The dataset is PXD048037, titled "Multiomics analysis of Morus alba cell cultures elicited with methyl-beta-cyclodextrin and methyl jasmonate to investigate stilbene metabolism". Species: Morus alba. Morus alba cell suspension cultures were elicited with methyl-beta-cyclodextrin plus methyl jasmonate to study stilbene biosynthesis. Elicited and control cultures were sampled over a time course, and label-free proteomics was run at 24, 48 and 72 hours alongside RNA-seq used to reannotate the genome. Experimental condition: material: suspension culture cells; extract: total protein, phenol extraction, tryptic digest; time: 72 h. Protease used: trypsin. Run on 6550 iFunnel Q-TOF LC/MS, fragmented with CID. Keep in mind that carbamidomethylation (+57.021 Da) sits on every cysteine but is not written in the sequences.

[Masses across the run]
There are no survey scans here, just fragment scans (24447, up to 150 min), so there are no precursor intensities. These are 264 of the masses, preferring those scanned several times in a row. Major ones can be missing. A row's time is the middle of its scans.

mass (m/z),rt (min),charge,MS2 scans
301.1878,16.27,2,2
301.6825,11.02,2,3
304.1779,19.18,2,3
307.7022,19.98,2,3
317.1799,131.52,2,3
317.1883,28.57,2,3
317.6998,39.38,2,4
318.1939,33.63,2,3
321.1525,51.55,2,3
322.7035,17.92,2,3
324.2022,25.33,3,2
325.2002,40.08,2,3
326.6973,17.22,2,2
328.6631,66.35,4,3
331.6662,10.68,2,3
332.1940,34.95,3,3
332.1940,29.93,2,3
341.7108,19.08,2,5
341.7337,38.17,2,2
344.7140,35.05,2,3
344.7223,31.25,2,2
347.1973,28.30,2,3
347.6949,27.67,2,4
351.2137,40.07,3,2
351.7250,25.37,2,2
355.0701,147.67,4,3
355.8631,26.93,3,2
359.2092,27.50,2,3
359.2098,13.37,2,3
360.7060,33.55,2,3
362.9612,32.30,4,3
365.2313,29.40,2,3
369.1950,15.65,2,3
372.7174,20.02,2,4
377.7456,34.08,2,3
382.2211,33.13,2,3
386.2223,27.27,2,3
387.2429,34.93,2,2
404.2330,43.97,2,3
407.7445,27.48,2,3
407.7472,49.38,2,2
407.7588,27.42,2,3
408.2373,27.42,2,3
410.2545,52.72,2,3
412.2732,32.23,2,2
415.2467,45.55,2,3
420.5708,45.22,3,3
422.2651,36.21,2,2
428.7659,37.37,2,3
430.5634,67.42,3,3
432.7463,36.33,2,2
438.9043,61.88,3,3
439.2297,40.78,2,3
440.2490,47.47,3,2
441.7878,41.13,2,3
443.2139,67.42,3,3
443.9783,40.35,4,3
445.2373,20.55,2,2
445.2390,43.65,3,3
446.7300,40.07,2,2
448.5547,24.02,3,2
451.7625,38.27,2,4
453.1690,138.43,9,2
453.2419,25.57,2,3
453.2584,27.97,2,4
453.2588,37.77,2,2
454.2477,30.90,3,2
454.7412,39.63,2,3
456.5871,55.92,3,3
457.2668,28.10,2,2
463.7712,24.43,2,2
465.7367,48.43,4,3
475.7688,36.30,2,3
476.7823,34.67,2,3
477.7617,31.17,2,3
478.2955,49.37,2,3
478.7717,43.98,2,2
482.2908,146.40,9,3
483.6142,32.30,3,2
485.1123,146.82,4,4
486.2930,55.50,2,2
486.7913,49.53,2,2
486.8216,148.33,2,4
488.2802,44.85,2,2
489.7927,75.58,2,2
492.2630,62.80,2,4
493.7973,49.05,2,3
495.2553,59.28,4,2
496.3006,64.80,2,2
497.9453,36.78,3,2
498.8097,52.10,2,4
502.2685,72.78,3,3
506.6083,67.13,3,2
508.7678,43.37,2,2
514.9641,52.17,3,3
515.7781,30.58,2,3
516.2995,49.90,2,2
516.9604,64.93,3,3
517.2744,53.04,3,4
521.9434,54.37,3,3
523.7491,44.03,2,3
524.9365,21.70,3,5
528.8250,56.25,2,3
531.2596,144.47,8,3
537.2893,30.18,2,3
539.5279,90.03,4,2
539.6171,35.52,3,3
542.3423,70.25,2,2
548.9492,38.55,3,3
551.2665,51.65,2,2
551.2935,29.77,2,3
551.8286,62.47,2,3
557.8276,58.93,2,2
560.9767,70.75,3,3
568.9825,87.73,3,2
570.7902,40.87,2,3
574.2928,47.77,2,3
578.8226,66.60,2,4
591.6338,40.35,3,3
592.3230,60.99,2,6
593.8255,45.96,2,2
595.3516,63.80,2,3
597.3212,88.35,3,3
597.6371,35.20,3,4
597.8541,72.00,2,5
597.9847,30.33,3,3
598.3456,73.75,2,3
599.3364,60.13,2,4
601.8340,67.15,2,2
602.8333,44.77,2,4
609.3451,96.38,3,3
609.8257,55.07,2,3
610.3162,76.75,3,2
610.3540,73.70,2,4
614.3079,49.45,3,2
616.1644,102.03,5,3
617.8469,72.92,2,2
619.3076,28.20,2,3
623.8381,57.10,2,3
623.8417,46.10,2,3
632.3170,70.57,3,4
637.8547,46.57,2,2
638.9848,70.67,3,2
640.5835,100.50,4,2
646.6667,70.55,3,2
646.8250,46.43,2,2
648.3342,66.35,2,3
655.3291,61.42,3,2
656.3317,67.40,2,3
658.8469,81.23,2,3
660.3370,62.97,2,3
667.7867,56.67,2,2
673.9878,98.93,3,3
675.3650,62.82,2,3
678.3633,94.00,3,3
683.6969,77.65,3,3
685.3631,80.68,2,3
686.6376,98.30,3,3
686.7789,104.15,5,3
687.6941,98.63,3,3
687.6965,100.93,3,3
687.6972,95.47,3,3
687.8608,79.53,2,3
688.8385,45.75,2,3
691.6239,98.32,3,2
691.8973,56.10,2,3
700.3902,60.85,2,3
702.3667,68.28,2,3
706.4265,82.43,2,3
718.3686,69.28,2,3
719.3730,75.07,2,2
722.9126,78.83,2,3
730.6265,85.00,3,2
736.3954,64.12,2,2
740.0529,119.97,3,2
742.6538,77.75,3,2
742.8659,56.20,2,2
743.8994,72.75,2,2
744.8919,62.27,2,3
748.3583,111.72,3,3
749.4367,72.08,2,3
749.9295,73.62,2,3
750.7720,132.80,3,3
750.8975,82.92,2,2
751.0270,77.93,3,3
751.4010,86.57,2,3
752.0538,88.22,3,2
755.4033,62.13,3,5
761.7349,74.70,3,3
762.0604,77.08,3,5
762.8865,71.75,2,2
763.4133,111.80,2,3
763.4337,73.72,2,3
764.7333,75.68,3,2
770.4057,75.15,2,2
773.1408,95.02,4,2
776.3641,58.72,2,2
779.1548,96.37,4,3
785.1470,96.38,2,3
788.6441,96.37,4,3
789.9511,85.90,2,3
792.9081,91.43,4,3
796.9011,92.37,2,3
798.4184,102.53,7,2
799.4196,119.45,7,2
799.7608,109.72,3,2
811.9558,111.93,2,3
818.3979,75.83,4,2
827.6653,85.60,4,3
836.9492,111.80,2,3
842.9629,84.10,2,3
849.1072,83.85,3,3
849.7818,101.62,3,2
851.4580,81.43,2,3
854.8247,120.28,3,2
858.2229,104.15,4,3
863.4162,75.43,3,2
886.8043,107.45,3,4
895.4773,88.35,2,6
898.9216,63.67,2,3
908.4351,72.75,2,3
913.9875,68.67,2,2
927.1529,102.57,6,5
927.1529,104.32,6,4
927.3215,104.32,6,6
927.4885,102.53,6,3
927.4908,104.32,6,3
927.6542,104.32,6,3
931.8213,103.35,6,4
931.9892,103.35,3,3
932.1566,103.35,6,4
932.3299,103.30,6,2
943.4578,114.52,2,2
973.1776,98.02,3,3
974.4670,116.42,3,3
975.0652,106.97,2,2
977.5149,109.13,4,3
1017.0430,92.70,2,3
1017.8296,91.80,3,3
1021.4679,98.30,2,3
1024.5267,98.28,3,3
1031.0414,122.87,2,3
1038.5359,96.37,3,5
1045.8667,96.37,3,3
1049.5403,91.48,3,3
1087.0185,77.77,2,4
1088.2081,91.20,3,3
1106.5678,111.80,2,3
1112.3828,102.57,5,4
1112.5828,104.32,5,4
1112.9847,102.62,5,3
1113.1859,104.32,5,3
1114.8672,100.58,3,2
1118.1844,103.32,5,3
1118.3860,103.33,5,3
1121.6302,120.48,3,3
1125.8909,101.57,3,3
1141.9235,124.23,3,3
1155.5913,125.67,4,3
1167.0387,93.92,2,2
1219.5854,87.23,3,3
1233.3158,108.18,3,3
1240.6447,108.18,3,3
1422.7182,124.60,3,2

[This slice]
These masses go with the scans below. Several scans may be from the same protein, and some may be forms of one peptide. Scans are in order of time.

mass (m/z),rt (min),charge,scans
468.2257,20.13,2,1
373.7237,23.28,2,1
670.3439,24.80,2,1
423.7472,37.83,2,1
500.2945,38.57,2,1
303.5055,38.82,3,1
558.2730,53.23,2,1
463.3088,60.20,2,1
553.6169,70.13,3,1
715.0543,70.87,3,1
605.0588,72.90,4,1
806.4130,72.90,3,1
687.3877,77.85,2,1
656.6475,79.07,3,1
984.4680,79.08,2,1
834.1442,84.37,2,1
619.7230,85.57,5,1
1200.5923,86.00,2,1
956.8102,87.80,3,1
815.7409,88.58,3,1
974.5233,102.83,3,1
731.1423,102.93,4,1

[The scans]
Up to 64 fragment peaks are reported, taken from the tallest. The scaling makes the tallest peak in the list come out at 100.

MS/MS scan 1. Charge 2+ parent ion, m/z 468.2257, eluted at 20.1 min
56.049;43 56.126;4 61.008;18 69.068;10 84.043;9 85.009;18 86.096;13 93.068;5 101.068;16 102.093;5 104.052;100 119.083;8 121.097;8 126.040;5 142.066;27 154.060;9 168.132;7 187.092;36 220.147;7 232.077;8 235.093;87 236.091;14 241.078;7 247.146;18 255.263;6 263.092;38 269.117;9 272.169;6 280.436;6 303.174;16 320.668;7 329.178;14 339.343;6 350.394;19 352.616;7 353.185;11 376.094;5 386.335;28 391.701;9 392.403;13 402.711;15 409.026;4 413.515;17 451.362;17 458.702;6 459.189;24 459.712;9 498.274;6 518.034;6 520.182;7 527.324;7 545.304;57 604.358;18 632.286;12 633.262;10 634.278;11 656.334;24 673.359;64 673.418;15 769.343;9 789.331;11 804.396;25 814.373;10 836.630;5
Ion assignments:
84.04 → imm. E-H2O
86.10 → imm. L/I
104.05 → imm. M
235.09 → a2
263.09 → b2
303.17 → y2
402.71 → y6++
459.71 → precursor-NH3++
520.18 → b4
545.30 → y4
633.26 → b5
656.33 → y5-NH3
673.36 → y5
804.40 → y6
Peptide call: MMQEIQR (95%)
Source protein: Heat shock protein STI (L484_019004, W9R4M6, Morus notabilis)

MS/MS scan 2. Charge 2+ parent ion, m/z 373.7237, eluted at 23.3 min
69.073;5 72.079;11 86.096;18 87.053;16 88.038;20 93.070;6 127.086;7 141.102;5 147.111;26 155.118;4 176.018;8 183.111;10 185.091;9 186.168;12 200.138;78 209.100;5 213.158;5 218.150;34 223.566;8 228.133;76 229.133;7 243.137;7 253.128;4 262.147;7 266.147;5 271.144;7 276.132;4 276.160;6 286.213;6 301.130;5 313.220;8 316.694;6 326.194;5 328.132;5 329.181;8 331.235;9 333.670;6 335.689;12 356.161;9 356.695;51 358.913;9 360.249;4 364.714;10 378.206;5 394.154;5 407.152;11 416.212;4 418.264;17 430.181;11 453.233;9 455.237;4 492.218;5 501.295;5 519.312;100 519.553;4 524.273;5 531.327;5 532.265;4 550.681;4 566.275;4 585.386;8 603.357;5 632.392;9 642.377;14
Ion assignments:
86.10 → imm. L/I
147.11 → y1
200.14 → a2
218.15 → y2
228.13 → b2
313.22 → y3-H2O
329.18 → b3
331.24 → y3
364.71 → precursor-H2O++
416.21 → b4
418.26 → y4
519.31 → y5
632.39 → y6
Peptide call: NITSLAK (99%)
Source protein: Eukaryotic translation initiation factor 3 subunit I (L484_004610, W9SJS4, Morus notabilis)

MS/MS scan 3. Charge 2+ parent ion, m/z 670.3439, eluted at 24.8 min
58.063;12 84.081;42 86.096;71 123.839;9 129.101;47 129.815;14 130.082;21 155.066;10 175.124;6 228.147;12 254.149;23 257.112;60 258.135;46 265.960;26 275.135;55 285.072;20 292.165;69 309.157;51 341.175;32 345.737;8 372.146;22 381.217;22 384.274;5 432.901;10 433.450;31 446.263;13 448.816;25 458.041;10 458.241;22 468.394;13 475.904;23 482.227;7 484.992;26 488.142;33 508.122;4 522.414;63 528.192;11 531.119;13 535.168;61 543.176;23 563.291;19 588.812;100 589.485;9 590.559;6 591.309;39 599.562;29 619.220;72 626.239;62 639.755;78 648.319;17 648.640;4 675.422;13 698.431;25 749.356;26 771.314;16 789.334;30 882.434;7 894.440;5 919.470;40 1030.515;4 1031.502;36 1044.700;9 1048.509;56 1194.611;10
Ion assignments:
84.08 → imm. K-NH3
86.10 → imm. L/I
129.10 → y1-H2O
275.14 → b2-NH3
292.17 → b2
446.26 → y4
588.81 → y11++
591.31 → b5
648.32 → y6
749.36 → y7
919.47 → y9
1030.52 → y10-H2O
1031.50 → y10-NH3
1048.51 → y10
Peptide call: YKEGLTSDEGIK (99%)
Source protein: Proteasome subunit beta (L484_017699, W9SWZ3, Morus notabilis)

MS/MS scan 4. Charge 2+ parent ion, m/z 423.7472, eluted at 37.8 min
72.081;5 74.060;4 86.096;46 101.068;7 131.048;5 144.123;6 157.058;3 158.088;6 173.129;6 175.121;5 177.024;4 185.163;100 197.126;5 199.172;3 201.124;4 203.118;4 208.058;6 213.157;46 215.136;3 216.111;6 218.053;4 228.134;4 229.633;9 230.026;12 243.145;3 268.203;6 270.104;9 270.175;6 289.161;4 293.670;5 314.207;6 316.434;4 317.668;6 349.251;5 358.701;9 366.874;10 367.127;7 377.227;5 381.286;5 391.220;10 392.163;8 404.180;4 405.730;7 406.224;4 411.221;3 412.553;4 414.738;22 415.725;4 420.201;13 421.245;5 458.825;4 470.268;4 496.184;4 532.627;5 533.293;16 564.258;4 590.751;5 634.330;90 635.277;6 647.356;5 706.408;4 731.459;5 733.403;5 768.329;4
Ion assignments:
72.08 → imm. V
74.06 → imm. T
86.10 → imm. L/I
173.13 → internal VT-CO
175.12 → y1
185.16 → a2
197.13 → internal TL-H2O
201.12 → internal VT
213.16 → b2
215.14 → internal TL
289.16 → y2
314.21 → b3
317.67 → y5++
414.74 → precursor-H2O++
420.20 → y3
533.29 → y4
634.33 → y5
733.40 → y6
Peptide call: LVTLMNR (99%)
Source protein: glucuronokinase (L484_020582, W9S8V0, Morus notabilis)

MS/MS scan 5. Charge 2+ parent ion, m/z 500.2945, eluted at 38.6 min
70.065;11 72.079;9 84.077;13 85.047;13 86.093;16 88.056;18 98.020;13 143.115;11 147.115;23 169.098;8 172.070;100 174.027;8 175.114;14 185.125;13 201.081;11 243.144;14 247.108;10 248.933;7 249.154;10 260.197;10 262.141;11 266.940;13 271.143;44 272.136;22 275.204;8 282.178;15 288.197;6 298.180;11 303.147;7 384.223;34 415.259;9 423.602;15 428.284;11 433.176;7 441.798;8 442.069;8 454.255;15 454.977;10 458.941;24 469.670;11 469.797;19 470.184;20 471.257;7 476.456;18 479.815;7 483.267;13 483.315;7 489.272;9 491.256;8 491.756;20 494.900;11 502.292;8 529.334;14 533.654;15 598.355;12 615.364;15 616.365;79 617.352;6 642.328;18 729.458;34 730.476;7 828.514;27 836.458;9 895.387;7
Ion assignments:
70.07 → imm. P
72.08 → imm. V
86.09 → imm. L/I
147.12 → y1
169.10 → internal PA
172.07 → b2
243.14 → a3
260.20 → y2
271.14 → b3
384.22 → b4
428.28 → y4
471.26 → b5
529.33 → y5
598.36 → y6-H2O
616.37 → y6
729.46 → y7
828.51 → y8
836.46 → b9-NH3
Peptide call: GNVISTPAIK (99%)
Source protein: Branched-chain-amino-acid aminotransferase (L484_007773, W9RKD9, Morus notabilis)

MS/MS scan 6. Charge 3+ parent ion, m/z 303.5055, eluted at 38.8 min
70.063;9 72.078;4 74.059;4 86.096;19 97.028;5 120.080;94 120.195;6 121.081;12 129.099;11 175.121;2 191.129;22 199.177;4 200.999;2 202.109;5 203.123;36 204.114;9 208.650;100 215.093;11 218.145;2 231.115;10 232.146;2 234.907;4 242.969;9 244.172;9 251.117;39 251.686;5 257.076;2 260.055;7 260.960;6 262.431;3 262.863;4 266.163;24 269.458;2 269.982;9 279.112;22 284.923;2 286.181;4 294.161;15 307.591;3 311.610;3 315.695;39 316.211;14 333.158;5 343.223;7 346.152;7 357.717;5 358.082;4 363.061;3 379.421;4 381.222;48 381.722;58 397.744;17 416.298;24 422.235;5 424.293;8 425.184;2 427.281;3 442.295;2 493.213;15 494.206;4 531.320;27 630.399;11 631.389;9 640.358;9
Ion assignments:
72.08 → imm. V
86.10 → imm. L/I
120.08 → imm. F
175.12 → y1
203.12 → internal MV-CO
208.65 → y3++
231.12 → internal MV
251.12 → a2
266.16 → y4++
279.11 → b2
315.70 → y5++
381.22 → y6++
416.30 → y3
493.21 → b4
531.32 → y4
630.40 → y5
Peptide call: FMVDLKR (95%)
Source protein: Malic enzyme (L484_023897, W9RFX4, Morus notabilis)

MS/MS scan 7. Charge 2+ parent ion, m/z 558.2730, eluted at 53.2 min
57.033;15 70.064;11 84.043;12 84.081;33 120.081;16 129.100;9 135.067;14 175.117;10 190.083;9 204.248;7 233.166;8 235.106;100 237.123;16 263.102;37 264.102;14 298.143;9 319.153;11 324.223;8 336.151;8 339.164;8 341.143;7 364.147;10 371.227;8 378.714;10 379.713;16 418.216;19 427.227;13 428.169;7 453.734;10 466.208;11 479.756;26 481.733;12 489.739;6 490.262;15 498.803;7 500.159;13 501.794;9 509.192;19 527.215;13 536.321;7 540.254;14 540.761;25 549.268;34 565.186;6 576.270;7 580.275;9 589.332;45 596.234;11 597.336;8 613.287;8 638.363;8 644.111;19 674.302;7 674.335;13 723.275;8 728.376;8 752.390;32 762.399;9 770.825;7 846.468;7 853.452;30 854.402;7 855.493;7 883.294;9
Ion assignments:
120.08 → imm. F
175.12 → y1
235.11 → a2
237.12 → y4-NH3++
263.10 → b2
336.15 → a3
364.15 → b3
418.22 → y7-H2O++
427.23 → y7++
490.26 → y4
527.22 → b4
549.27 → precursor-H2O++
589.33 → y5
752.39 → y6
853.45 → y7
854.40 → b7
Peptide call: DFTYVDLSR (99%)
Source protein: Polygalacturonase inhibitor (L484_028060, W9S814, Morus notabilis)

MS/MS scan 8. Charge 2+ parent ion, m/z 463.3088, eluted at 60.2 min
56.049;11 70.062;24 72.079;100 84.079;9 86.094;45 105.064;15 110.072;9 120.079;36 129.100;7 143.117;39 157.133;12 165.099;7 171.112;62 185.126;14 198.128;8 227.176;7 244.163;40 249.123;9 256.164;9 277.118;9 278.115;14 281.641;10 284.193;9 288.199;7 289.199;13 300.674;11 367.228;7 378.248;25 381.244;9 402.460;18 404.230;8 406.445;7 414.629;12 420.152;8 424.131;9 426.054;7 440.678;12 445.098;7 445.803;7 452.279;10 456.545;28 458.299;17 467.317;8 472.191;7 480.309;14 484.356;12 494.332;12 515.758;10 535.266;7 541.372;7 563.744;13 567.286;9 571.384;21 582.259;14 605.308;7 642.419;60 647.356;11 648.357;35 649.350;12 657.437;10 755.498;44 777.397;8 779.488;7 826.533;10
Ion assignments:
70.06 → imm. P
72.08 → imm. V
84.08 → imm. K-NH3
86.09 → imm. L/I
129.10 → y1-H2O
143.12 → a2
157.13 → internal AI-CO
171.11 → b2
185.13 → internal AI
244.16 → y2
256.16 → internal AIA
284.19 → b3
378.25 → y7++
458.30 → y4
571.38 → y5
642.42 → y6
755.50 → y7
779.49 → b8
826.53 → y8
Peptide call: VAIAITIPK (99%)
Source protein: Bifunctional inhibitor/plant lipid transfer protein/seed storage helical domain-containing protein (L484_019263, W9RRG5, Morus notabilis)

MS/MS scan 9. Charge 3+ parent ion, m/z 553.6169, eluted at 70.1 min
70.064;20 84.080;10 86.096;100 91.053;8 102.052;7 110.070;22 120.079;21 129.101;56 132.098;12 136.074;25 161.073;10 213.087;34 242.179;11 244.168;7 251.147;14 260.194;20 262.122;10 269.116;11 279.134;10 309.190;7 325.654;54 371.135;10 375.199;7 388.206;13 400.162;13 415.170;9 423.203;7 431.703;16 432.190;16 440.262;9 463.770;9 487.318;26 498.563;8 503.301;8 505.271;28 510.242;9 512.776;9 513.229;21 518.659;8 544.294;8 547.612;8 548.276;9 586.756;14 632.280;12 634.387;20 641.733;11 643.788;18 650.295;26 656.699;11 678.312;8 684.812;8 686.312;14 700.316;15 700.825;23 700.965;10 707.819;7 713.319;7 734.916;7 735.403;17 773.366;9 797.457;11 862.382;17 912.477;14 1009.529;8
Ion assignments:
70.06 → imm. P
84.08 → imm. K-NH3
86.10 → imm. L/I
110.07 → imm. H
120.08 → imm. F
136.07 → imm. Y
213.09 → internal DP
244.17 → y4++
251.15 → b2
260.19 → y2
309.19 → y5-NH3++
325.65 → b5++
375.20 → internal FNI
388.21 → b3
400.16 → internal HFD
431.70 → b7++
487.32 → y4
505.27 → y8++
513.23 → b8++
547.61 → precursor-H2O+++
586.76 → b9++
632.28 → b5-H2O
634.39 → y5
643.79 → b10++
650.30 → b5
700.32 → b11++
773.37 → y12++
797.46 → y6
862.38 → b7
912.48 → y7
1009.53 → y8
Peptide call: LHHFDPDYFNIKI (99%)
Source protein: Eukaryotic translation initiation factor 3 subunit I (L484_004610, W9SJS4, Morus notabilis)

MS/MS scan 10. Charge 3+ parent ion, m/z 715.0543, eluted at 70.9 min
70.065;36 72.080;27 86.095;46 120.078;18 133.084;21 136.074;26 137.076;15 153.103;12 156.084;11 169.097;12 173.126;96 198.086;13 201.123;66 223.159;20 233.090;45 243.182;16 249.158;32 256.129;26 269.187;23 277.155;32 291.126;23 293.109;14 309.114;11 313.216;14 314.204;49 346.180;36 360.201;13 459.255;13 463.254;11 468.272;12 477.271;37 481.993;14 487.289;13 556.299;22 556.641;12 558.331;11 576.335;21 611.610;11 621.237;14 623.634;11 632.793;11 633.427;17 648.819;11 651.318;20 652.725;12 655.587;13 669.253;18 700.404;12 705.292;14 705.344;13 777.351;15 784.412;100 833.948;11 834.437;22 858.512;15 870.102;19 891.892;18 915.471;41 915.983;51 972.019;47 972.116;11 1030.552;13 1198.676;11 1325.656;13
Ion assignments:
70.07 → imm. P
72.08 → imm. V
86.10 → imm. L/I
136.07 → imm. Y
169.10 → internal PA
173.13 → a2
201.12 → b2
249.16 → internal LY-CO
277.16 → internal LY
314.20 → b3
459.26 → b4-H2O
477.27 → b4
558.33 → b5-H2O
576.34 → b5
784.41 → y15++
833.95 → y16++
915.47 → y17++
972.02 → y18++
Peptide call: SILYVPAVSPMGKDDIVNPK (60%) / something else (40%)
Source protein: Heat shock protein 90 (L484_020019, W9SBQ7, Morus notabilis), if the peptide is right

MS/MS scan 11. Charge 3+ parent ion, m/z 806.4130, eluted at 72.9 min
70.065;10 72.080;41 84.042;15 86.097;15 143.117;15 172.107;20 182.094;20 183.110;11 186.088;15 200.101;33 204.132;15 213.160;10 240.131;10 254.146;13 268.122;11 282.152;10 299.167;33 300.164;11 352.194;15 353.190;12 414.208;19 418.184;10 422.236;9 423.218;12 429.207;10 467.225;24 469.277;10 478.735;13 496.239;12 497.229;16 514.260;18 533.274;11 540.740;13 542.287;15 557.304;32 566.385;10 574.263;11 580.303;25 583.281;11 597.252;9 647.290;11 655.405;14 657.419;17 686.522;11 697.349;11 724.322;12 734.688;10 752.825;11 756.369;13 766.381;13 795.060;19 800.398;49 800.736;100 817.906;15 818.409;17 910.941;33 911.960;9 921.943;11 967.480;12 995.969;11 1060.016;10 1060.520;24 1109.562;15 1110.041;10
Ion assignments:
70.07 → imm. P
72.08 → imm. V
86.10 → imm. L/I
172.11 → a2
182.09 → b2-H2O
186.09 → internal AN
200.10 → b2
299.17 → b3
352.19 → b4-H2O
467.23 → b5-NH3
478.74 → y8++
557.30 → y5
574.26 → y10-NH3++
580.30 → b6-NH3
647.29 → y11++
766.38 → b7-NH3
800.40 → precursor-H2O+++
800.74 → precursor-NH3+++
817.91 → y14++
818.41 → y14++ iso1
910.94 → y15++
921.94 → b16-H2O++
967.48 → y16++
1060.02 → y18++
1060.52 → y18++ iso1
1109.56 → y19++
Peptide call: QAVANLWIEVEAHHFDPNAQK (90%)
Source protein: glutathione transferase (L484_009075, W9QWQ9, Morus notabilis)

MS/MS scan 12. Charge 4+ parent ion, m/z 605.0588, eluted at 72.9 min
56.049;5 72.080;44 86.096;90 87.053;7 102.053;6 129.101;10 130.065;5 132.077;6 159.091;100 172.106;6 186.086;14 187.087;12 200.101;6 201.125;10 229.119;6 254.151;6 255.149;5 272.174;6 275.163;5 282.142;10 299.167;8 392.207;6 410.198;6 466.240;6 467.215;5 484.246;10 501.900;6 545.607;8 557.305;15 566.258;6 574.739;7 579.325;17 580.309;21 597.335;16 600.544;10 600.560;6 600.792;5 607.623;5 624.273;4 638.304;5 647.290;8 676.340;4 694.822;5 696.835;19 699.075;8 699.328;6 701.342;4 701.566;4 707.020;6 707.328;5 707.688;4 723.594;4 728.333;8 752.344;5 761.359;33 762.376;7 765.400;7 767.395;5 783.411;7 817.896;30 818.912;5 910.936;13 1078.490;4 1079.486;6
The same neutral mass as scan 11, in a different charge state and at about the same time. The peaks in common include scan 11's b2, b3, y5, y11++, y14++ and y15++.
Ion assignments:
72.08 → imm. V
86.10 → imm. L/I
87.05 → imm. N
102.05 → imm. E
129.10 → y1-H2O
159.09 → imm. W
172.11 → a2
186.09 → internal AN
200.10 → b2
201.13 → internal EV-CO
229.12 → internal EV
282.14 → b3-NH3
299.17 → b3
410.20 → y7++
466.24 → b5-H2O
484.25 → b5
545.61 → y14+++
557.31 → y5
579.33 → b6-H2O
580.31 → b6-NH3
597.34 → b6
600.56 → precursor-H2O++++
600.79 → precursor-NH3++++
607.62 → y15+++
638.30 → y11-H2O++
647.29 → y11++
696.84 → y12++
707.02 → y18+++
752.34 → y13-H2O++
761.36 → y13++
765.40 → b7-H2O
783.41 → b7
817.90 → y14++
910.94 → y15++
Peptide call: QAVANLWIEVEAHHFDPNAQK (99%)
Source protein: glutathione transferase (L484_009075, W9QWQ9, Morus notabilis)

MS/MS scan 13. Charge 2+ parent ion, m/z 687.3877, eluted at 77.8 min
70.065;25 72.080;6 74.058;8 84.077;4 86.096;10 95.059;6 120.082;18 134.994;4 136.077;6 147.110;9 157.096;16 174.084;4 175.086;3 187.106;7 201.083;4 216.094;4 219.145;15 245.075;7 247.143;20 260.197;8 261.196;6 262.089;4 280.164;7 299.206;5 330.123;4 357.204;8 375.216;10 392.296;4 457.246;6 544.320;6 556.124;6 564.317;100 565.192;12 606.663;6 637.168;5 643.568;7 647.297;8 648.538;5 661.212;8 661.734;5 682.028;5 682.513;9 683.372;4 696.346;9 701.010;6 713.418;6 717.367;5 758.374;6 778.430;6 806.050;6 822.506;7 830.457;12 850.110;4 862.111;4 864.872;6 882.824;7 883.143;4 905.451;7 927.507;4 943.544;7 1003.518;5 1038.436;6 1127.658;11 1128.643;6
Ion assignments:
70.07 → imm. P
72.08 → imm. V
86.10 → imm. L/I
120.08 → imm. F
147.11 → y1
219.15 → a2
247.14 → b2
260.20 → y2
544.32 → b5
564.32 → y10++
717.37 → y6
830.46 → y7
943.54 → y8
Peptide call: FVPSLLNEVDLK (99%)
Source protein: glucuronokinase (L484_020582, W9S8V0, Morus notabilis)

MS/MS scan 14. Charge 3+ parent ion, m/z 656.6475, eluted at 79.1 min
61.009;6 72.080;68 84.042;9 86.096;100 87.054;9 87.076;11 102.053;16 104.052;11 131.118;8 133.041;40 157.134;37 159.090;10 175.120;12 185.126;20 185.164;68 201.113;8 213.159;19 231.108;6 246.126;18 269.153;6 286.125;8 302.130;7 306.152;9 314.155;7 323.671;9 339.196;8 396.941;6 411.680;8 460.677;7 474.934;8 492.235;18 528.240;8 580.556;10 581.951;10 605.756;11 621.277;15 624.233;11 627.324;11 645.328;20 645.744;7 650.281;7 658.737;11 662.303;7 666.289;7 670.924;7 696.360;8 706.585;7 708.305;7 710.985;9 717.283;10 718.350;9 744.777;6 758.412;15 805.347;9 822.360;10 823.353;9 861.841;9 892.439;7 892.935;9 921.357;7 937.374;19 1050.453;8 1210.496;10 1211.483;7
Ion assignments:
72.08 → imm. V
86.10 → imm. L/I
87.05 → imm. N
104.05 → imm. M
133.04 → imm. C(cam)
159.09 → imm. W
175.12 → y1
185.16 → a2
213.16 → b2
411.68 → y6++
460.68 → y7-NH3++
492.24 → y3
605.76 → y9++
621.28 → y4
627.32 → b6-H2O
645.33 → b6
662.30 → y10++
708.31 → y5
758.41 → b7
805.35 → y13-NH3++
822.36 → y6
937.37 → y7
1050.45 → y8
1210.50 → y9
Peptide call: VLEATMICIDNSEWMR (90%)
Source protein: 26S proteasome non-ATPase regulatory subunit 4 homolog (L484_026664, W9T0R3, Morus notabilis)

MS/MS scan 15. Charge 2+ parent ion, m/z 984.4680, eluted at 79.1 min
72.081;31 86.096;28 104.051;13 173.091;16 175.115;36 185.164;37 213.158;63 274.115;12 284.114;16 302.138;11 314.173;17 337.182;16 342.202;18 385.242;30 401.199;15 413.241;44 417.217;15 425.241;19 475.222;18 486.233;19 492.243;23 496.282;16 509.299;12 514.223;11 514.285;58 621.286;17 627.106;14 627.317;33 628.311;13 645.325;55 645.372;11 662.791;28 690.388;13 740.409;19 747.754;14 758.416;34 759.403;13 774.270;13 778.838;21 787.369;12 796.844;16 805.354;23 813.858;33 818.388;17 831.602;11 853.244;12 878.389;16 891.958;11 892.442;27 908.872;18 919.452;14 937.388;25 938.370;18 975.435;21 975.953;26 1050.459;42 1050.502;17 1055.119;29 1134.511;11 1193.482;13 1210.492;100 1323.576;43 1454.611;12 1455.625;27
The same neutral mass as scan 14, at another charge and at about the same time. Shared peaks include scan 14's b2, b6, b7, y3, y4, y7, y8 and y9.
Ion assignments:
72.08 → imm. V
86.10 → imm. L/I
104.05 → imm. M
173.09 → internal AT
185.16 → a2
213.16 → b2
314.17 → internal LEA
342.20 → b3
385.24 → a4
413.24 → b4
417.22 → internal ATMI
475.22 → y3-NH3
492.24 → y3
496.28 → b5-H2O
514.29 → b5
621.29 → y4
627.32 → b6-H2O
645.33 → b6
740.41 → b7-H2O
758.42 → b7
805.35 → y13-NH3++
813.86 → y13++
878.39 → y14++
937.39 → y7
975.44 → precursor-H2O++
975.95 → precursor-NH3++
1050.46 → y8
1193.48 → y9-NH3
1210.49 → y9
1323.58 → y10
1454.61 → y11
Peptide call: VLEATMICIDNSEWMR (90%)
Source protein: 26S proteasome non-ATPase regulatory subunit 4 homolog (L484_026664, W9T0R3, Morus notabilis)

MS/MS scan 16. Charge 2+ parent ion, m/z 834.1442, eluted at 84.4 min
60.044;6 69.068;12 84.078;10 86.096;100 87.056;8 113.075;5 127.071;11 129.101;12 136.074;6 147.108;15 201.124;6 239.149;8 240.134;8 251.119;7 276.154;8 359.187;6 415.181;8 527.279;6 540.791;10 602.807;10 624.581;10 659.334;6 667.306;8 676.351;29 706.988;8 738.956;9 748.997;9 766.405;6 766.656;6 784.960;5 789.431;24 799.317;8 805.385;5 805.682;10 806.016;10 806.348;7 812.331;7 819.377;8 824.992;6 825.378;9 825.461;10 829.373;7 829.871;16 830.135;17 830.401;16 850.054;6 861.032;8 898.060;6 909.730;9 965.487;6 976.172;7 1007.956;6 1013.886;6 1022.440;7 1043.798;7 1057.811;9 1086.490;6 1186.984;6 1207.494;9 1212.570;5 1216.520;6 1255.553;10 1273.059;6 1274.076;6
Ion assignments: no ion series assigned
Peptide call: no reliable match

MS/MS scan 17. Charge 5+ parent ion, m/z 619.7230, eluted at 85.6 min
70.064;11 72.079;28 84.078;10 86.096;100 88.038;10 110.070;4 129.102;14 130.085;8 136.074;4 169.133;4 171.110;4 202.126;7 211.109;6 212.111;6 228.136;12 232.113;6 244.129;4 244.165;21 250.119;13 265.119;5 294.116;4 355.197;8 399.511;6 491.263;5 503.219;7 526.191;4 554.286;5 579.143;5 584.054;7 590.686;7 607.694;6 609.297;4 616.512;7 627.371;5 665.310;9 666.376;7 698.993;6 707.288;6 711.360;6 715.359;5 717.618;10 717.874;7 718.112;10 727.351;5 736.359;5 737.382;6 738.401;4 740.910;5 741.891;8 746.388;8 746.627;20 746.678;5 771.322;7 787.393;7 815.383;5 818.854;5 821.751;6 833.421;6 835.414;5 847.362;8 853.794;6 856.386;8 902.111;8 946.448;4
Ion assignments:
70.06 → imm. P
72.08 → imm. V
86.10 → imm. L/I
88.04 → imm. D
110.07 → imm. H
129.10 → y1-H2O
130.09 → y1-NH3
136.07 → imm. Y
211.11 → b2-NH3
228.14 → b2
244.17 → y2
355.20 → y3-H2O
503.22 → b4-NH3
627.37 → b11-NH3++
665.31 → y5
736.36 → y6
771.32 → y13++
818.85 → y14-H2O++
835.41 → y7
847.36 → y15-H2O++
856.39 → y15++
Peptide call: LNYELTVKPVILGLETDHSVVAEYEPK, carrying a potassium ion in place of a proton (+37.956 Da) at an undetermined site (40%) / something else (60%)
Source protein: glutathione transferase (L484_009075, W9QWQ9, Morus notabilis), if the peptide is right

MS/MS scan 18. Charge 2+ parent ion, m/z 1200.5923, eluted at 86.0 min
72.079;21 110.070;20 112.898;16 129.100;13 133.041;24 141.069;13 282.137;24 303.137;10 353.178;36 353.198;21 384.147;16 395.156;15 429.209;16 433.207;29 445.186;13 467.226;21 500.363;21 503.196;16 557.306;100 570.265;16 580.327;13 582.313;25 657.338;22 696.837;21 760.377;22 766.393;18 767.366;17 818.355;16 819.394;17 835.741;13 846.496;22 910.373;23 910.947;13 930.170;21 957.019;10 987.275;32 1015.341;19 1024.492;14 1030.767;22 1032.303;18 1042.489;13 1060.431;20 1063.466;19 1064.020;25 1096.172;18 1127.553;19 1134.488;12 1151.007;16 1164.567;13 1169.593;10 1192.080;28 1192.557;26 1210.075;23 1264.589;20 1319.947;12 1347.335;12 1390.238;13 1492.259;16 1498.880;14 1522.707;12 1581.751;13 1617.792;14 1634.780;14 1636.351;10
Compared with scan 12, the neutral mass is about 17.04 Da lighter. Recurring here: scan 12's y5, y12++ and y15++.
Ion assignments:
72.08 → imm. V
110.07 → imm. H
353.18 → b4
467.23 → b5
557.31 → y5
696.84 → y12++
766.39 → b7
819.39 → y7
910.95 → y15++
1024.49 → y17++
1127.55 → b20++
1164.57 → y10
1192.08 → precursor-NH3++
1581.75 → b14
1617.79 → y14-NH3
1634.78 → y14
Peptide call: [Gln->pyro-Glu]-QAVANLWIEVEAHHFDPNAQK (90%)
Source protein: glutathione transferase (L484_009075, W9QWQ9, Morus notabilis)

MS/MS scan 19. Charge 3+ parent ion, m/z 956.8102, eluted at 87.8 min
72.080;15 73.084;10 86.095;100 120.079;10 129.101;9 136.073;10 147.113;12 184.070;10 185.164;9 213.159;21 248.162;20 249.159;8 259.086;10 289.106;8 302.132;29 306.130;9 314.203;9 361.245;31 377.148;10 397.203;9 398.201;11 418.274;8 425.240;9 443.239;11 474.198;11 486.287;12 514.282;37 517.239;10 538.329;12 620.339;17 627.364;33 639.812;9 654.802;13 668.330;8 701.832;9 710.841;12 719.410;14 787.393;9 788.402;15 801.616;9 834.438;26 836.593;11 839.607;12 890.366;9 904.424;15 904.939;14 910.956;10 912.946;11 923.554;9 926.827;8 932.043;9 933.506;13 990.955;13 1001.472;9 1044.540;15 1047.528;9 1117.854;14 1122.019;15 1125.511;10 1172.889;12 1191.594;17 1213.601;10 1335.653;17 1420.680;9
Ion assignments:
72.08 → imm. V
86.10 → imm. L/I
120.08 → imm. F
129.10 → y1-H2O
147.11 → y1
185.16 → a2
213.16 → b2
248.16 → y2
302.13 → internal TEA
314.20 → b3
361.25 → y3
425.24 → b4-H2O
474.20 → internal EAIC
514.28 → b5
620.34 → y5
627.36 → b6
639.81 → y12++
668.33 → y13++
719.41 → y6
787.39 → b7
834.44 → y7
904.42 → y17-NH3++
912.95 → y17++
933.51 → y8
1044.54 → b10
1191.59 → b11
1213.60 → y23++
1335.65 → y13
1420.68 → b13
Peptide call: LVTEAICSGIFNDLGSGSNVDVCVITK (99%)
Source protein: Proteasome subunit beta (L484_017699, W9SWZ3, Morus notabilis)

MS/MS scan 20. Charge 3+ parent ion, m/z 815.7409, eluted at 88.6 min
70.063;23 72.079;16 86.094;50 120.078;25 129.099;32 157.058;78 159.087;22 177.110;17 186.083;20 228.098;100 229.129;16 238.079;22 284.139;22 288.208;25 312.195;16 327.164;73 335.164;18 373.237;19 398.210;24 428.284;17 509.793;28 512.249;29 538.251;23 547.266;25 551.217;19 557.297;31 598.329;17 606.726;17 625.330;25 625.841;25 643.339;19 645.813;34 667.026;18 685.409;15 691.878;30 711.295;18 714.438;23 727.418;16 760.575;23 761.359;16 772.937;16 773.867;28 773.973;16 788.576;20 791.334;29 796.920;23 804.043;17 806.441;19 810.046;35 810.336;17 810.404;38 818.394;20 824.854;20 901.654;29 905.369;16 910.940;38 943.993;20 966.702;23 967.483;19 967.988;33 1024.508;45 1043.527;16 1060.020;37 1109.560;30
Ion assignments:
70.06 → imm. P
72.08 → imm. V
86.09 → imm. L/I
120.08 → imm. F
157.06 → b1
228.10 → b2
327.16 → b3
398.21 → b4
512.25 → b5
538.25 → y9-H2O++
547.27 → y9++
557.30 → y5
625.33 → b6
761.36 → y13++
810.05 → precursor-NH3+++
910.94 → y15++
967.48 → y16++
967.99 → y16++ iso1
1024.51 → y17++
1060.02 → y18++
1109.56 → y19++
Peptide call: [Formyl]-QAVANLWIEVEAHHFDPNAQK (40%) / something else (60%)
Source protein: glutathione transferase (L484_009075, W9QWQ9, Morus notabilis), if the peptide is right

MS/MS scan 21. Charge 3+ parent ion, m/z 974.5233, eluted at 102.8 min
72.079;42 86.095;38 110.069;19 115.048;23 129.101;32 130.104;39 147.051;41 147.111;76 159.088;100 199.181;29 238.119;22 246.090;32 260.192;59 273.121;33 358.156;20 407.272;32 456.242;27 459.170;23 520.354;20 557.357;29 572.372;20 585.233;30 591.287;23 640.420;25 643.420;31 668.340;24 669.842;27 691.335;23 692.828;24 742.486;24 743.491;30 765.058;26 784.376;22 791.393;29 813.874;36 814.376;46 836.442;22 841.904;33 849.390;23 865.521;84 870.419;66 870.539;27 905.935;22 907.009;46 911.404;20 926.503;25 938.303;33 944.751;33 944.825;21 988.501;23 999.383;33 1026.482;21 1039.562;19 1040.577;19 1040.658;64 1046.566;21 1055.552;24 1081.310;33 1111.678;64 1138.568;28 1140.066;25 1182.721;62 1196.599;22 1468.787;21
Ion assignments:
72.08 → imm. V
86.10 → imm. L/I
110.07 → imm. H
129.10 → y1-H2O
147.11 → y1
199.18 → a2
260.19 → y2
572.37 → y5
643.42 → y6
691.34 → b13++
742.49 → y7
813.87 → b15++
814.38 → b15++ iso1
870.42 → b16++
870.54 → y8
905.94 → b17++
1040.66 → y10
1111.68 → y11
1138.57 → b10
1140.07 → b22++
1182.72 → y12
Peptide call: ILACMHGLEIGGEMNLAAGIQVAQLALK (90%)
Source protein: 26S proteasome non-ATPase regulatory subunit 4 homolog (L484_026664, W9T0R3, Morus notabilis)

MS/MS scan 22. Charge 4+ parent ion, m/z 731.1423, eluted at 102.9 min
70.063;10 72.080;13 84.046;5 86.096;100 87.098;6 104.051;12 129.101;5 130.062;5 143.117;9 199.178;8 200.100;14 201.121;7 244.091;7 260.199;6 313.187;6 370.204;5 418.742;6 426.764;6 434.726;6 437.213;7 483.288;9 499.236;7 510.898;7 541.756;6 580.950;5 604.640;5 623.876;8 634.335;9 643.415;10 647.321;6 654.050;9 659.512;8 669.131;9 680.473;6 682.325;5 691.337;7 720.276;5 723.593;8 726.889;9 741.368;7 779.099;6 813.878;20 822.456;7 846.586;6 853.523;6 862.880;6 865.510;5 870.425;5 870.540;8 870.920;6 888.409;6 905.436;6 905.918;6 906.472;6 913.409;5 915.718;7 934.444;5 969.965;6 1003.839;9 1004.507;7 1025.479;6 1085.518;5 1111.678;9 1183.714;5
Same neutral mass as scan 21, at another charge and at about the same time. Shared peaks include scan 21's b13++, b15++, b16++, y2, y6, y8 and y11.
Ion assignments:
72.08 → imm. V
84.05 → imm. E-H2O
86.10 → imm. L/I
87.10 → imm. L/I iso1
104.05 → imm. M
129.10 → y1-H2O
199.18 → a2
260.20 → y2
313.19 → internal AQL
437.21 → internal HGLE
643.42 → y6
682.33 → b13-H2O++
691.34 → b13++
726.89 → precursor-NH3++++
813.88 → b15++
853.52 → y8-NH3
870.43 → b16++
870.54 → y8
870.92 → b16++ iso1
969.97 → b19++
1025.48 → b9
1111.68 → y11
Peptide call: ILACMHGLEIGGEMNLAAGIQVAQLALK (90%)
Source protein: 26S proteasome non-ATPase regulatory subunit 4 homolog (L484_026664, W9T0R3, Morus notabilis)

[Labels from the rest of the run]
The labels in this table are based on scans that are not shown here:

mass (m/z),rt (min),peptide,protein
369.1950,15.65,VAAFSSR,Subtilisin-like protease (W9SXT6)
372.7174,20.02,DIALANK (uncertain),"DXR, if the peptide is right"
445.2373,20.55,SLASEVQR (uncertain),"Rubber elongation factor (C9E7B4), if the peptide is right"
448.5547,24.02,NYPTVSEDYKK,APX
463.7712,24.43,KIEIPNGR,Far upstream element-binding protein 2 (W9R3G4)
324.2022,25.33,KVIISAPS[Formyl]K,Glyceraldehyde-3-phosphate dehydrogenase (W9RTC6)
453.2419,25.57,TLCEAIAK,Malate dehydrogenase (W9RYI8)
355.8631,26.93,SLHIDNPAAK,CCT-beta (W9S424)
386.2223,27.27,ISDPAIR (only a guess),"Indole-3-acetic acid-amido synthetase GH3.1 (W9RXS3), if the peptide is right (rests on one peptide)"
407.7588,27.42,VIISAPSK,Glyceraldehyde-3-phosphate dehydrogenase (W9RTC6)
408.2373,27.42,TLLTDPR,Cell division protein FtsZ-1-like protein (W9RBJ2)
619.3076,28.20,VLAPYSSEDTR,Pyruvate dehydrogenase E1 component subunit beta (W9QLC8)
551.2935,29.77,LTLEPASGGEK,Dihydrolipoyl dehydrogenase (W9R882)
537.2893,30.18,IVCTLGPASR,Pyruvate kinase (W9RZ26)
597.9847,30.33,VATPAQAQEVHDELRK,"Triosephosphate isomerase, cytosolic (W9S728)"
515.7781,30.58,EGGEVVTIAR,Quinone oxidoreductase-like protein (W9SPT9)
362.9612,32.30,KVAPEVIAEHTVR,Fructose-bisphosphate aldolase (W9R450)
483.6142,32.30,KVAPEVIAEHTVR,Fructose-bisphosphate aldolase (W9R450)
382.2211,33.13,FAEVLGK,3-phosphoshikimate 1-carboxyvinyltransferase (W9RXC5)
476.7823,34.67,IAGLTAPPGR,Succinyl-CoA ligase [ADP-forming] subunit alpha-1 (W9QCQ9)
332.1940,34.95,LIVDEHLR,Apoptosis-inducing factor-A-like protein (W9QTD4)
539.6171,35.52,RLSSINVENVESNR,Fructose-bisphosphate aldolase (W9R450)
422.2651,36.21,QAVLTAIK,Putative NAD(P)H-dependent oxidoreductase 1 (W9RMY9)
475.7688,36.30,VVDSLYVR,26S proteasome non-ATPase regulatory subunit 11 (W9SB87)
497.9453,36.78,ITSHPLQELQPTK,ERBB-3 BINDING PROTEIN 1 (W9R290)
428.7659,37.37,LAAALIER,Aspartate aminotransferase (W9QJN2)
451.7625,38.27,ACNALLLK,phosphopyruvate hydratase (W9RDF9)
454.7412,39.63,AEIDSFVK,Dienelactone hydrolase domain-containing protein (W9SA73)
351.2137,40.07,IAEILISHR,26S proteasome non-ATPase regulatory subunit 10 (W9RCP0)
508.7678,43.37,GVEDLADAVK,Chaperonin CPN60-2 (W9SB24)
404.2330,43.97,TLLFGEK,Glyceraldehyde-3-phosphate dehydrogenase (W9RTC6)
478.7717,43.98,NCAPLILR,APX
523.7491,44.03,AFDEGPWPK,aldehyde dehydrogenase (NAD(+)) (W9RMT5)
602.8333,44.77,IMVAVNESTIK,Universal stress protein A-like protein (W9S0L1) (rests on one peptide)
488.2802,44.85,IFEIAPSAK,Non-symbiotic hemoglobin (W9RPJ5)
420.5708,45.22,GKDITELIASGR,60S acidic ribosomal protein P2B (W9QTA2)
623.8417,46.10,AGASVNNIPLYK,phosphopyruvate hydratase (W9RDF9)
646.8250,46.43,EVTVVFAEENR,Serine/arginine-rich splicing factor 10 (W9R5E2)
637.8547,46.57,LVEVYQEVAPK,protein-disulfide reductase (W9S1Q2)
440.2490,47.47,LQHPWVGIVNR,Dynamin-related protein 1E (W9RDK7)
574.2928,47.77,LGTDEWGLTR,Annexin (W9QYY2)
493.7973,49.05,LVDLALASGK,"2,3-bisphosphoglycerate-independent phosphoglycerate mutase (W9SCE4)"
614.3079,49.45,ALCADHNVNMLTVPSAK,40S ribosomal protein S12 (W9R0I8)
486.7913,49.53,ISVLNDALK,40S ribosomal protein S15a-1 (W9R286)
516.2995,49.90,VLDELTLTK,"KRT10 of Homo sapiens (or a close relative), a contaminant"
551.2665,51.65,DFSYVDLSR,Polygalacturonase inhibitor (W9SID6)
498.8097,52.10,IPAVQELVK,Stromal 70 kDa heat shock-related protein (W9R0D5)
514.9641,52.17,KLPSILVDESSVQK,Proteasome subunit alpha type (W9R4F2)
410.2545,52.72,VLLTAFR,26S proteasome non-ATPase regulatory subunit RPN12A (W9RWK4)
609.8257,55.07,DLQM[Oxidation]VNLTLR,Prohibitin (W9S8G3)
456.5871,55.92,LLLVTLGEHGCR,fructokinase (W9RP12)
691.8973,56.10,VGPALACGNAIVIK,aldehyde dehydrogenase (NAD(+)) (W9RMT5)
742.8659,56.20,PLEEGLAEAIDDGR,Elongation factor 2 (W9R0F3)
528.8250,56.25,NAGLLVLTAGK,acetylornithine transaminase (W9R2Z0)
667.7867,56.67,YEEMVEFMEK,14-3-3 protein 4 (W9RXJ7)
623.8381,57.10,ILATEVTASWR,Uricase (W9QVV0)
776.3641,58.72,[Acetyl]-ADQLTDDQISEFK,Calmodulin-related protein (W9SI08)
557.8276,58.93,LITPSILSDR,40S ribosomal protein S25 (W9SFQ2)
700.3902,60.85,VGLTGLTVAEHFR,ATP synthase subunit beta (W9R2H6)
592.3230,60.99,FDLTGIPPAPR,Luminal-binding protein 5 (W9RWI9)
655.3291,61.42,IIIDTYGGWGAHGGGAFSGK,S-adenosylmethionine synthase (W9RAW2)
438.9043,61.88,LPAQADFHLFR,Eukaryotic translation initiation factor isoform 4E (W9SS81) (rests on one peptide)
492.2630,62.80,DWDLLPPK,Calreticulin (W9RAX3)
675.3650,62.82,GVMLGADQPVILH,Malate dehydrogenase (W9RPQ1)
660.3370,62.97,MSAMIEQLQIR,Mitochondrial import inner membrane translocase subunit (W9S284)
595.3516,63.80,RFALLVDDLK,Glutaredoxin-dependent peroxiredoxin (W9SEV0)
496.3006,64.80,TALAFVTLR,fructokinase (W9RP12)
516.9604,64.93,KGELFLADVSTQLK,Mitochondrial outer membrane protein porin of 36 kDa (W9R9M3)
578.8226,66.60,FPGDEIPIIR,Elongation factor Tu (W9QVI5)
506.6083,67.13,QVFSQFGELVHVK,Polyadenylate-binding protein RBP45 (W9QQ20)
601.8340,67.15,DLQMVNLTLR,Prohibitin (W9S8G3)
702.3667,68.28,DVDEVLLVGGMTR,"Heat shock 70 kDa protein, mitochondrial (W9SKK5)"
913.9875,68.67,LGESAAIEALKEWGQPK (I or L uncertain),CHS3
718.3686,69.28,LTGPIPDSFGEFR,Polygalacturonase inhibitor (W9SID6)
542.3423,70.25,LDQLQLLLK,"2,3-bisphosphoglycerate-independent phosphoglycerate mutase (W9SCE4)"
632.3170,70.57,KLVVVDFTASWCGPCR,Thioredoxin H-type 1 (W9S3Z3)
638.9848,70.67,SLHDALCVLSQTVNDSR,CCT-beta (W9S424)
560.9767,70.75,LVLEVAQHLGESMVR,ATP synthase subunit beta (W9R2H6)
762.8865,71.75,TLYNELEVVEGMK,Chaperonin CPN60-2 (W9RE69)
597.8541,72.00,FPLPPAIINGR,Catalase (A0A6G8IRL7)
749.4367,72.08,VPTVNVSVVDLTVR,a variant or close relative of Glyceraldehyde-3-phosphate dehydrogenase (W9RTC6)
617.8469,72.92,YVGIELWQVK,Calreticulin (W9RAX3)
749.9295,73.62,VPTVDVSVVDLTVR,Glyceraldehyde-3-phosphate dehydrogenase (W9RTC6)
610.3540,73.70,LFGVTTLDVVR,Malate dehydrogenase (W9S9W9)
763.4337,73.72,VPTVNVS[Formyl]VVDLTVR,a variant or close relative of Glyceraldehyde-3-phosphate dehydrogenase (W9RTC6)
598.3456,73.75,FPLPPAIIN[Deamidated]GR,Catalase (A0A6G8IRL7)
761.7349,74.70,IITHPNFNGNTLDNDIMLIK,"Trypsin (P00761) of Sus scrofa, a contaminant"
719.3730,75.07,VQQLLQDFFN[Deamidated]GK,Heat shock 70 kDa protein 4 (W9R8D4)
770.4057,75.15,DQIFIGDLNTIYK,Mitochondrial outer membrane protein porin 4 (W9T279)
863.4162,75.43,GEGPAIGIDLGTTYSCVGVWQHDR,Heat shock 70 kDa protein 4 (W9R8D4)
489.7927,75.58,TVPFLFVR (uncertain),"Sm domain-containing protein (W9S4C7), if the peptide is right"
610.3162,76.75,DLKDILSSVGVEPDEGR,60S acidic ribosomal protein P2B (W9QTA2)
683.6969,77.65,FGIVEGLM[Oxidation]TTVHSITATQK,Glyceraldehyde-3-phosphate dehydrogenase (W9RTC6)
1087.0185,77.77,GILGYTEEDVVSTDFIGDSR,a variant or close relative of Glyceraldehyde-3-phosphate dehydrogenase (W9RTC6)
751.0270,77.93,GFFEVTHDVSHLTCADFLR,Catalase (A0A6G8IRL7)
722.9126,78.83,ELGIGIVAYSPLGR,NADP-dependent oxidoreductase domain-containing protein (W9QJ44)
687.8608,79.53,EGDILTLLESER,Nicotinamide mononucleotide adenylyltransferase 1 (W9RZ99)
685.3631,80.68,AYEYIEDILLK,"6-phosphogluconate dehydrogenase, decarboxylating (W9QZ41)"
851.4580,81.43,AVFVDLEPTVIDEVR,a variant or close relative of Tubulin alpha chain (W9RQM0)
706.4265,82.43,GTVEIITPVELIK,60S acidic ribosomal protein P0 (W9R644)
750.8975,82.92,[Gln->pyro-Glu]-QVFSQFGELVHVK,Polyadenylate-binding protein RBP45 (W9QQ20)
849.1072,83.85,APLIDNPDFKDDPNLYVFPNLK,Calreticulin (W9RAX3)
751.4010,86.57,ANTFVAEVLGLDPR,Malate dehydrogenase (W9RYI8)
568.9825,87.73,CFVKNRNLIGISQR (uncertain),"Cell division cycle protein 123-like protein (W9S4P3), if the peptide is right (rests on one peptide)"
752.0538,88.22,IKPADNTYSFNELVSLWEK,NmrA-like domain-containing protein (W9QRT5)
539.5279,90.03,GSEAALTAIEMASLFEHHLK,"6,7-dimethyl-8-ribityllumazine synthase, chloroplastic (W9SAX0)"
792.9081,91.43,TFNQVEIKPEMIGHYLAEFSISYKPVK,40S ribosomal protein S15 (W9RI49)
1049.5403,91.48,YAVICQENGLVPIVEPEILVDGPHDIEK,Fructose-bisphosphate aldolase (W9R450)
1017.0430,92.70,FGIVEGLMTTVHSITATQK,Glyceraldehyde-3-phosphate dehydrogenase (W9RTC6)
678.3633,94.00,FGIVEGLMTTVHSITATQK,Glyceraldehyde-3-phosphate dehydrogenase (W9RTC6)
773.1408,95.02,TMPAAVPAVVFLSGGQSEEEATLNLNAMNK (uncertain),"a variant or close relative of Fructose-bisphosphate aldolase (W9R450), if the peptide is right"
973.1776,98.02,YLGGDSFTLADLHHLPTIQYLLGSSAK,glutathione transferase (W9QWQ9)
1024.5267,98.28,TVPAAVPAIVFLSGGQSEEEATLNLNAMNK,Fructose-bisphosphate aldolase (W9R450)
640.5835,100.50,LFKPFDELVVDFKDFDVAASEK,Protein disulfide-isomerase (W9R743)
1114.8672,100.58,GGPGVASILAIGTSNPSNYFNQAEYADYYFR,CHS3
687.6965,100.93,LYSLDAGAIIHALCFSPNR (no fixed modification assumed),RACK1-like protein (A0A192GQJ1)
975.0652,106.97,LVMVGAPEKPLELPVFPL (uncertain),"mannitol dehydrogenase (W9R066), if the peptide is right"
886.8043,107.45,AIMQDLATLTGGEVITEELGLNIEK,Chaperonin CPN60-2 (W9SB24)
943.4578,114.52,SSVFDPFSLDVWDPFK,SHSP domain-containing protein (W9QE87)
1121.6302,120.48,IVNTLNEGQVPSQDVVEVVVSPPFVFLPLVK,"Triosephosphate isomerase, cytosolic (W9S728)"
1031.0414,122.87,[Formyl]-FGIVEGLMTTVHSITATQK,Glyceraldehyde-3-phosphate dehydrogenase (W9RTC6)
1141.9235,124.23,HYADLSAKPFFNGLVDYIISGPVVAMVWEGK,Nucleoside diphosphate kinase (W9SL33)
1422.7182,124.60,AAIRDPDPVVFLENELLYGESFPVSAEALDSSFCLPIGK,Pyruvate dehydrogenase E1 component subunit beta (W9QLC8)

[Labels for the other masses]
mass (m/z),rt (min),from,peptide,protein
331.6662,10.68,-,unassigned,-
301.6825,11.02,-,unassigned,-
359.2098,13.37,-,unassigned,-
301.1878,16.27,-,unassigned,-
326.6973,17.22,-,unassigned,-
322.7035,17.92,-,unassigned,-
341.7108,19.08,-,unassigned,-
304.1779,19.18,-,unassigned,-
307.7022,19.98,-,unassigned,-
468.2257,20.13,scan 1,MMQEIQR,Heat shock protein STI (W9R4M6)
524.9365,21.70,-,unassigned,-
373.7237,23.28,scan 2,NITSLAK,Eukaryotic translation initiation factor 3 subunit I (W9SJS4)
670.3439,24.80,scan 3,YKEGLTSDEGIK,Proteasome subunit beta (W9SWZ3)
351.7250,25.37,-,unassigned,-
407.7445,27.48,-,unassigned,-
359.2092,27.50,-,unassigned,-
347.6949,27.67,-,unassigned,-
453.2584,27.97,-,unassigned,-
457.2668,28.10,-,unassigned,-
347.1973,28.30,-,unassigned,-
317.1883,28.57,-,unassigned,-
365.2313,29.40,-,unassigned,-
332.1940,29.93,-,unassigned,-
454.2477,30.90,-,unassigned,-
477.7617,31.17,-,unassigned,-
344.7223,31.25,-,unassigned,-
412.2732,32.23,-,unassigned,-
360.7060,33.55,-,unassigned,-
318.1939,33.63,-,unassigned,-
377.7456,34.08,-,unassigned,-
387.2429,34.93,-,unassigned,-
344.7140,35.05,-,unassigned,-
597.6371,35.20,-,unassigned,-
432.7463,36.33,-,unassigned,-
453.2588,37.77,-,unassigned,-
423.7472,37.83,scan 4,LVTLMNR,glucuronokinase (W9S8V0)
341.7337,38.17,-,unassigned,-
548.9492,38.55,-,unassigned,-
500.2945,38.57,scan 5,GNVISTPAIK,Branched-chain-amino-acid aminotransferase (W9RKD9)
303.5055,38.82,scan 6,FMVDLKR,Malic enzyme (W9RFX4)
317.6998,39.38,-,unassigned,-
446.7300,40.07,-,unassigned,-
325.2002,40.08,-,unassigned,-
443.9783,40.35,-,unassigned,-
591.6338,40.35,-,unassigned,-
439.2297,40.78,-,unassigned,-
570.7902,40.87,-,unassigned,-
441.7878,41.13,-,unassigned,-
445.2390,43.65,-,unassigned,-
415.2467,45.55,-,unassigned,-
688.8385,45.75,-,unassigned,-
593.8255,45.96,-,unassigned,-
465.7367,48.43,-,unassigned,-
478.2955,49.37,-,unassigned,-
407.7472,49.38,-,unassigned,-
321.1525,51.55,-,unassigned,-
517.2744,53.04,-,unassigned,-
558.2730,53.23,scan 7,DFTYVDLSR,Polygalacturonase inhibitor (W9S814)
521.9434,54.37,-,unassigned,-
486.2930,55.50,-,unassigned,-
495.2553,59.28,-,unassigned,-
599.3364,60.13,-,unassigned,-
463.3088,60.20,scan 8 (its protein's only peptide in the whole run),VAIAITIPK,Bifunctional inhibitor/plant lipid transfer protein/seed storage helical domain-containing protein (W9RRG5) (rests on one peptide)
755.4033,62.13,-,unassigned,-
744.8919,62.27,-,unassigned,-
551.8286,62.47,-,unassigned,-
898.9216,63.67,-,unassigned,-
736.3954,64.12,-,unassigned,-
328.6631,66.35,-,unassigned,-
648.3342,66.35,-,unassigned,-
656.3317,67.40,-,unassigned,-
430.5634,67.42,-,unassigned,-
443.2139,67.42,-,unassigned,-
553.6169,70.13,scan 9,LHHFDPDYFNIKI,Eukaryotic translation initiation factor 3 subunit I (W9SJS4)
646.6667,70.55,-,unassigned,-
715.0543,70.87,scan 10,SILYVPAVSPMGKDDIVNPK (uncertain),"Heat shock protein 90 (W9SBQ7), if the peptide is right"
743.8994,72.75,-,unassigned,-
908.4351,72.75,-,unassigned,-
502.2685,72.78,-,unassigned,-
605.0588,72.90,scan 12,QAVANLWIEVEAHHFDPNAQK,glutathione transferase (W9QWQ9)
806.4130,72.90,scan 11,QAVANLWIEVEAHHFDPNAQK,glutathione transferase (W9QWQ9)
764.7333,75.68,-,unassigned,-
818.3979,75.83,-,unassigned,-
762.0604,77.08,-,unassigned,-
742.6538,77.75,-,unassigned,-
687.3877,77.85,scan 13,FVPSLLNEVDLK,glucuronokinase (W9S8V0)
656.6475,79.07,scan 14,VLEATMICIDNSEWMR,26S proteasome non-ATPase regulatory subunit 4 homolog (W9T0R3)
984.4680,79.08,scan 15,VLEATMICIDNSEWMR,26S proteasome non-ATPase regulatory subunit 4 homolog (W9T0R3)
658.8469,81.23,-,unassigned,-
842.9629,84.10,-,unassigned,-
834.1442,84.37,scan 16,unassigned,-
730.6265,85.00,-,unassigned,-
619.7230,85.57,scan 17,"LNYELTVKPVILGLETDHSVVAEYEPK, carrying a potassium ion in place of a proton (+37.956 Da) at an undetermined site (only a guess)","glutathione transferase (W9QWQ9), if the peptide is right"
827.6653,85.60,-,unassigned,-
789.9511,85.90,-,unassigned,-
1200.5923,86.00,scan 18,[Gln->pyro-Glu]-QAVANLWIEVEAHHFDPNAQK,glutathione transferase (W9QWQ9)
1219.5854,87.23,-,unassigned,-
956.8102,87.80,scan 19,LVTEAICSGIFNDLGSGSNVDVCVITK,Proteasome subunit beta (W9SWZ3)
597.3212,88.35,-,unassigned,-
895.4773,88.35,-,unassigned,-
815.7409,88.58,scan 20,[Formyl]-QAVANLWIEVEAHHFDPNAQK (only a guess),"glutathione transferase (W9QWQ9), if the peptide is right"
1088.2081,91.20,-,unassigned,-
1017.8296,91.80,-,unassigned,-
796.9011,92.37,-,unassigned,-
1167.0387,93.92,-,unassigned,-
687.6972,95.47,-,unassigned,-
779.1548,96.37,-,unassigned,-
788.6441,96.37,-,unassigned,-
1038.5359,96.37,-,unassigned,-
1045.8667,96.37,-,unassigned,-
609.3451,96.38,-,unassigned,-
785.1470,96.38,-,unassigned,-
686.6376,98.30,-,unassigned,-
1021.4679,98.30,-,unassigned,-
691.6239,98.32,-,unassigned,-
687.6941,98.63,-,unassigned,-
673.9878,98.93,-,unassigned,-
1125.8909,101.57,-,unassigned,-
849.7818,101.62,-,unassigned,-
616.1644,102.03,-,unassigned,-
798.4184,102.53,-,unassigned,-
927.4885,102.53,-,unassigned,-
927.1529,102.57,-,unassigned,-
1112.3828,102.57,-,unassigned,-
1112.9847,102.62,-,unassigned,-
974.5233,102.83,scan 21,ILACMHGLEIGGEMNLAAGIQVAQLALK,26S proteasome non-ATPase regulatory subunit 4 homolog (W9T0R3)
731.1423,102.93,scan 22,ILACMHGLEIGGEMNLAAGIQVAQLALK,26S proteasome non-ATPase regulatory subunit 4 homolog (W9T0R3)
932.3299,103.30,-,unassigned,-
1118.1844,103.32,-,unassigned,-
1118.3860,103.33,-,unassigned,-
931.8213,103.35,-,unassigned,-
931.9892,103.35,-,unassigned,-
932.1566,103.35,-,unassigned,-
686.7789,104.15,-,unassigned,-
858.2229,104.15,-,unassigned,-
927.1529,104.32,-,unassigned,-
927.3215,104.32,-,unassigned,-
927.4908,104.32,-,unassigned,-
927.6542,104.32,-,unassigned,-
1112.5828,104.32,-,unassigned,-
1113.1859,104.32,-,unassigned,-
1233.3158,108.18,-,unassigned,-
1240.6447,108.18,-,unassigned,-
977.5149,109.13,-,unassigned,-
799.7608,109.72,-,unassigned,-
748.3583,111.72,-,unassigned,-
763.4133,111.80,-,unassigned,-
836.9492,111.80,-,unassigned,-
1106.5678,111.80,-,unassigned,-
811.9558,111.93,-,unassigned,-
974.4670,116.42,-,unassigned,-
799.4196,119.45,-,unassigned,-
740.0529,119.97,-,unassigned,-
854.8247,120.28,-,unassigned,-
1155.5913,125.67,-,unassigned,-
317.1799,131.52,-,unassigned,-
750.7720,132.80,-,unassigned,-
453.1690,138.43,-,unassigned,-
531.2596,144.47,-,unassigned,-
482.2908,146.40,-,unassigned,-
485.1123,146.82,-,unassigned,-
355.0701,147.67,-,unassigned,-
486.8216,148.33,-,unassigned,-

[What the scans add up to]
- Scans 2 and 9: 2 peptides of Eukaryotic translation initiation factor 3 subunit I (L484_004610, W9SJS4, Morus notabilis). These scans cover residues 296-302 and 417-429 of its 429 residues.
- Scans 3 and 19: 2 peptides of Proteasome subunit beta (L484_017699, W9SWZ3, Morus notabilis). These scans cover residues 181-219 of its 273 residues.
- Scans 4 and 13: 2 peptides of glucuronokinase (L484_020582, W9S8V0, Morus notabilis). These scans cover residues 270-276 and 347-358 of its 360 residues.
- Scans 14, 15, 21 and 22: 2 peptides of 26S proteasome non-ATPase regulatory subunit 4 homolog (L484_026664, W9T0R3, Morus notabilis). These scans cover residues 2-17 and 72-99 of its 405 residues.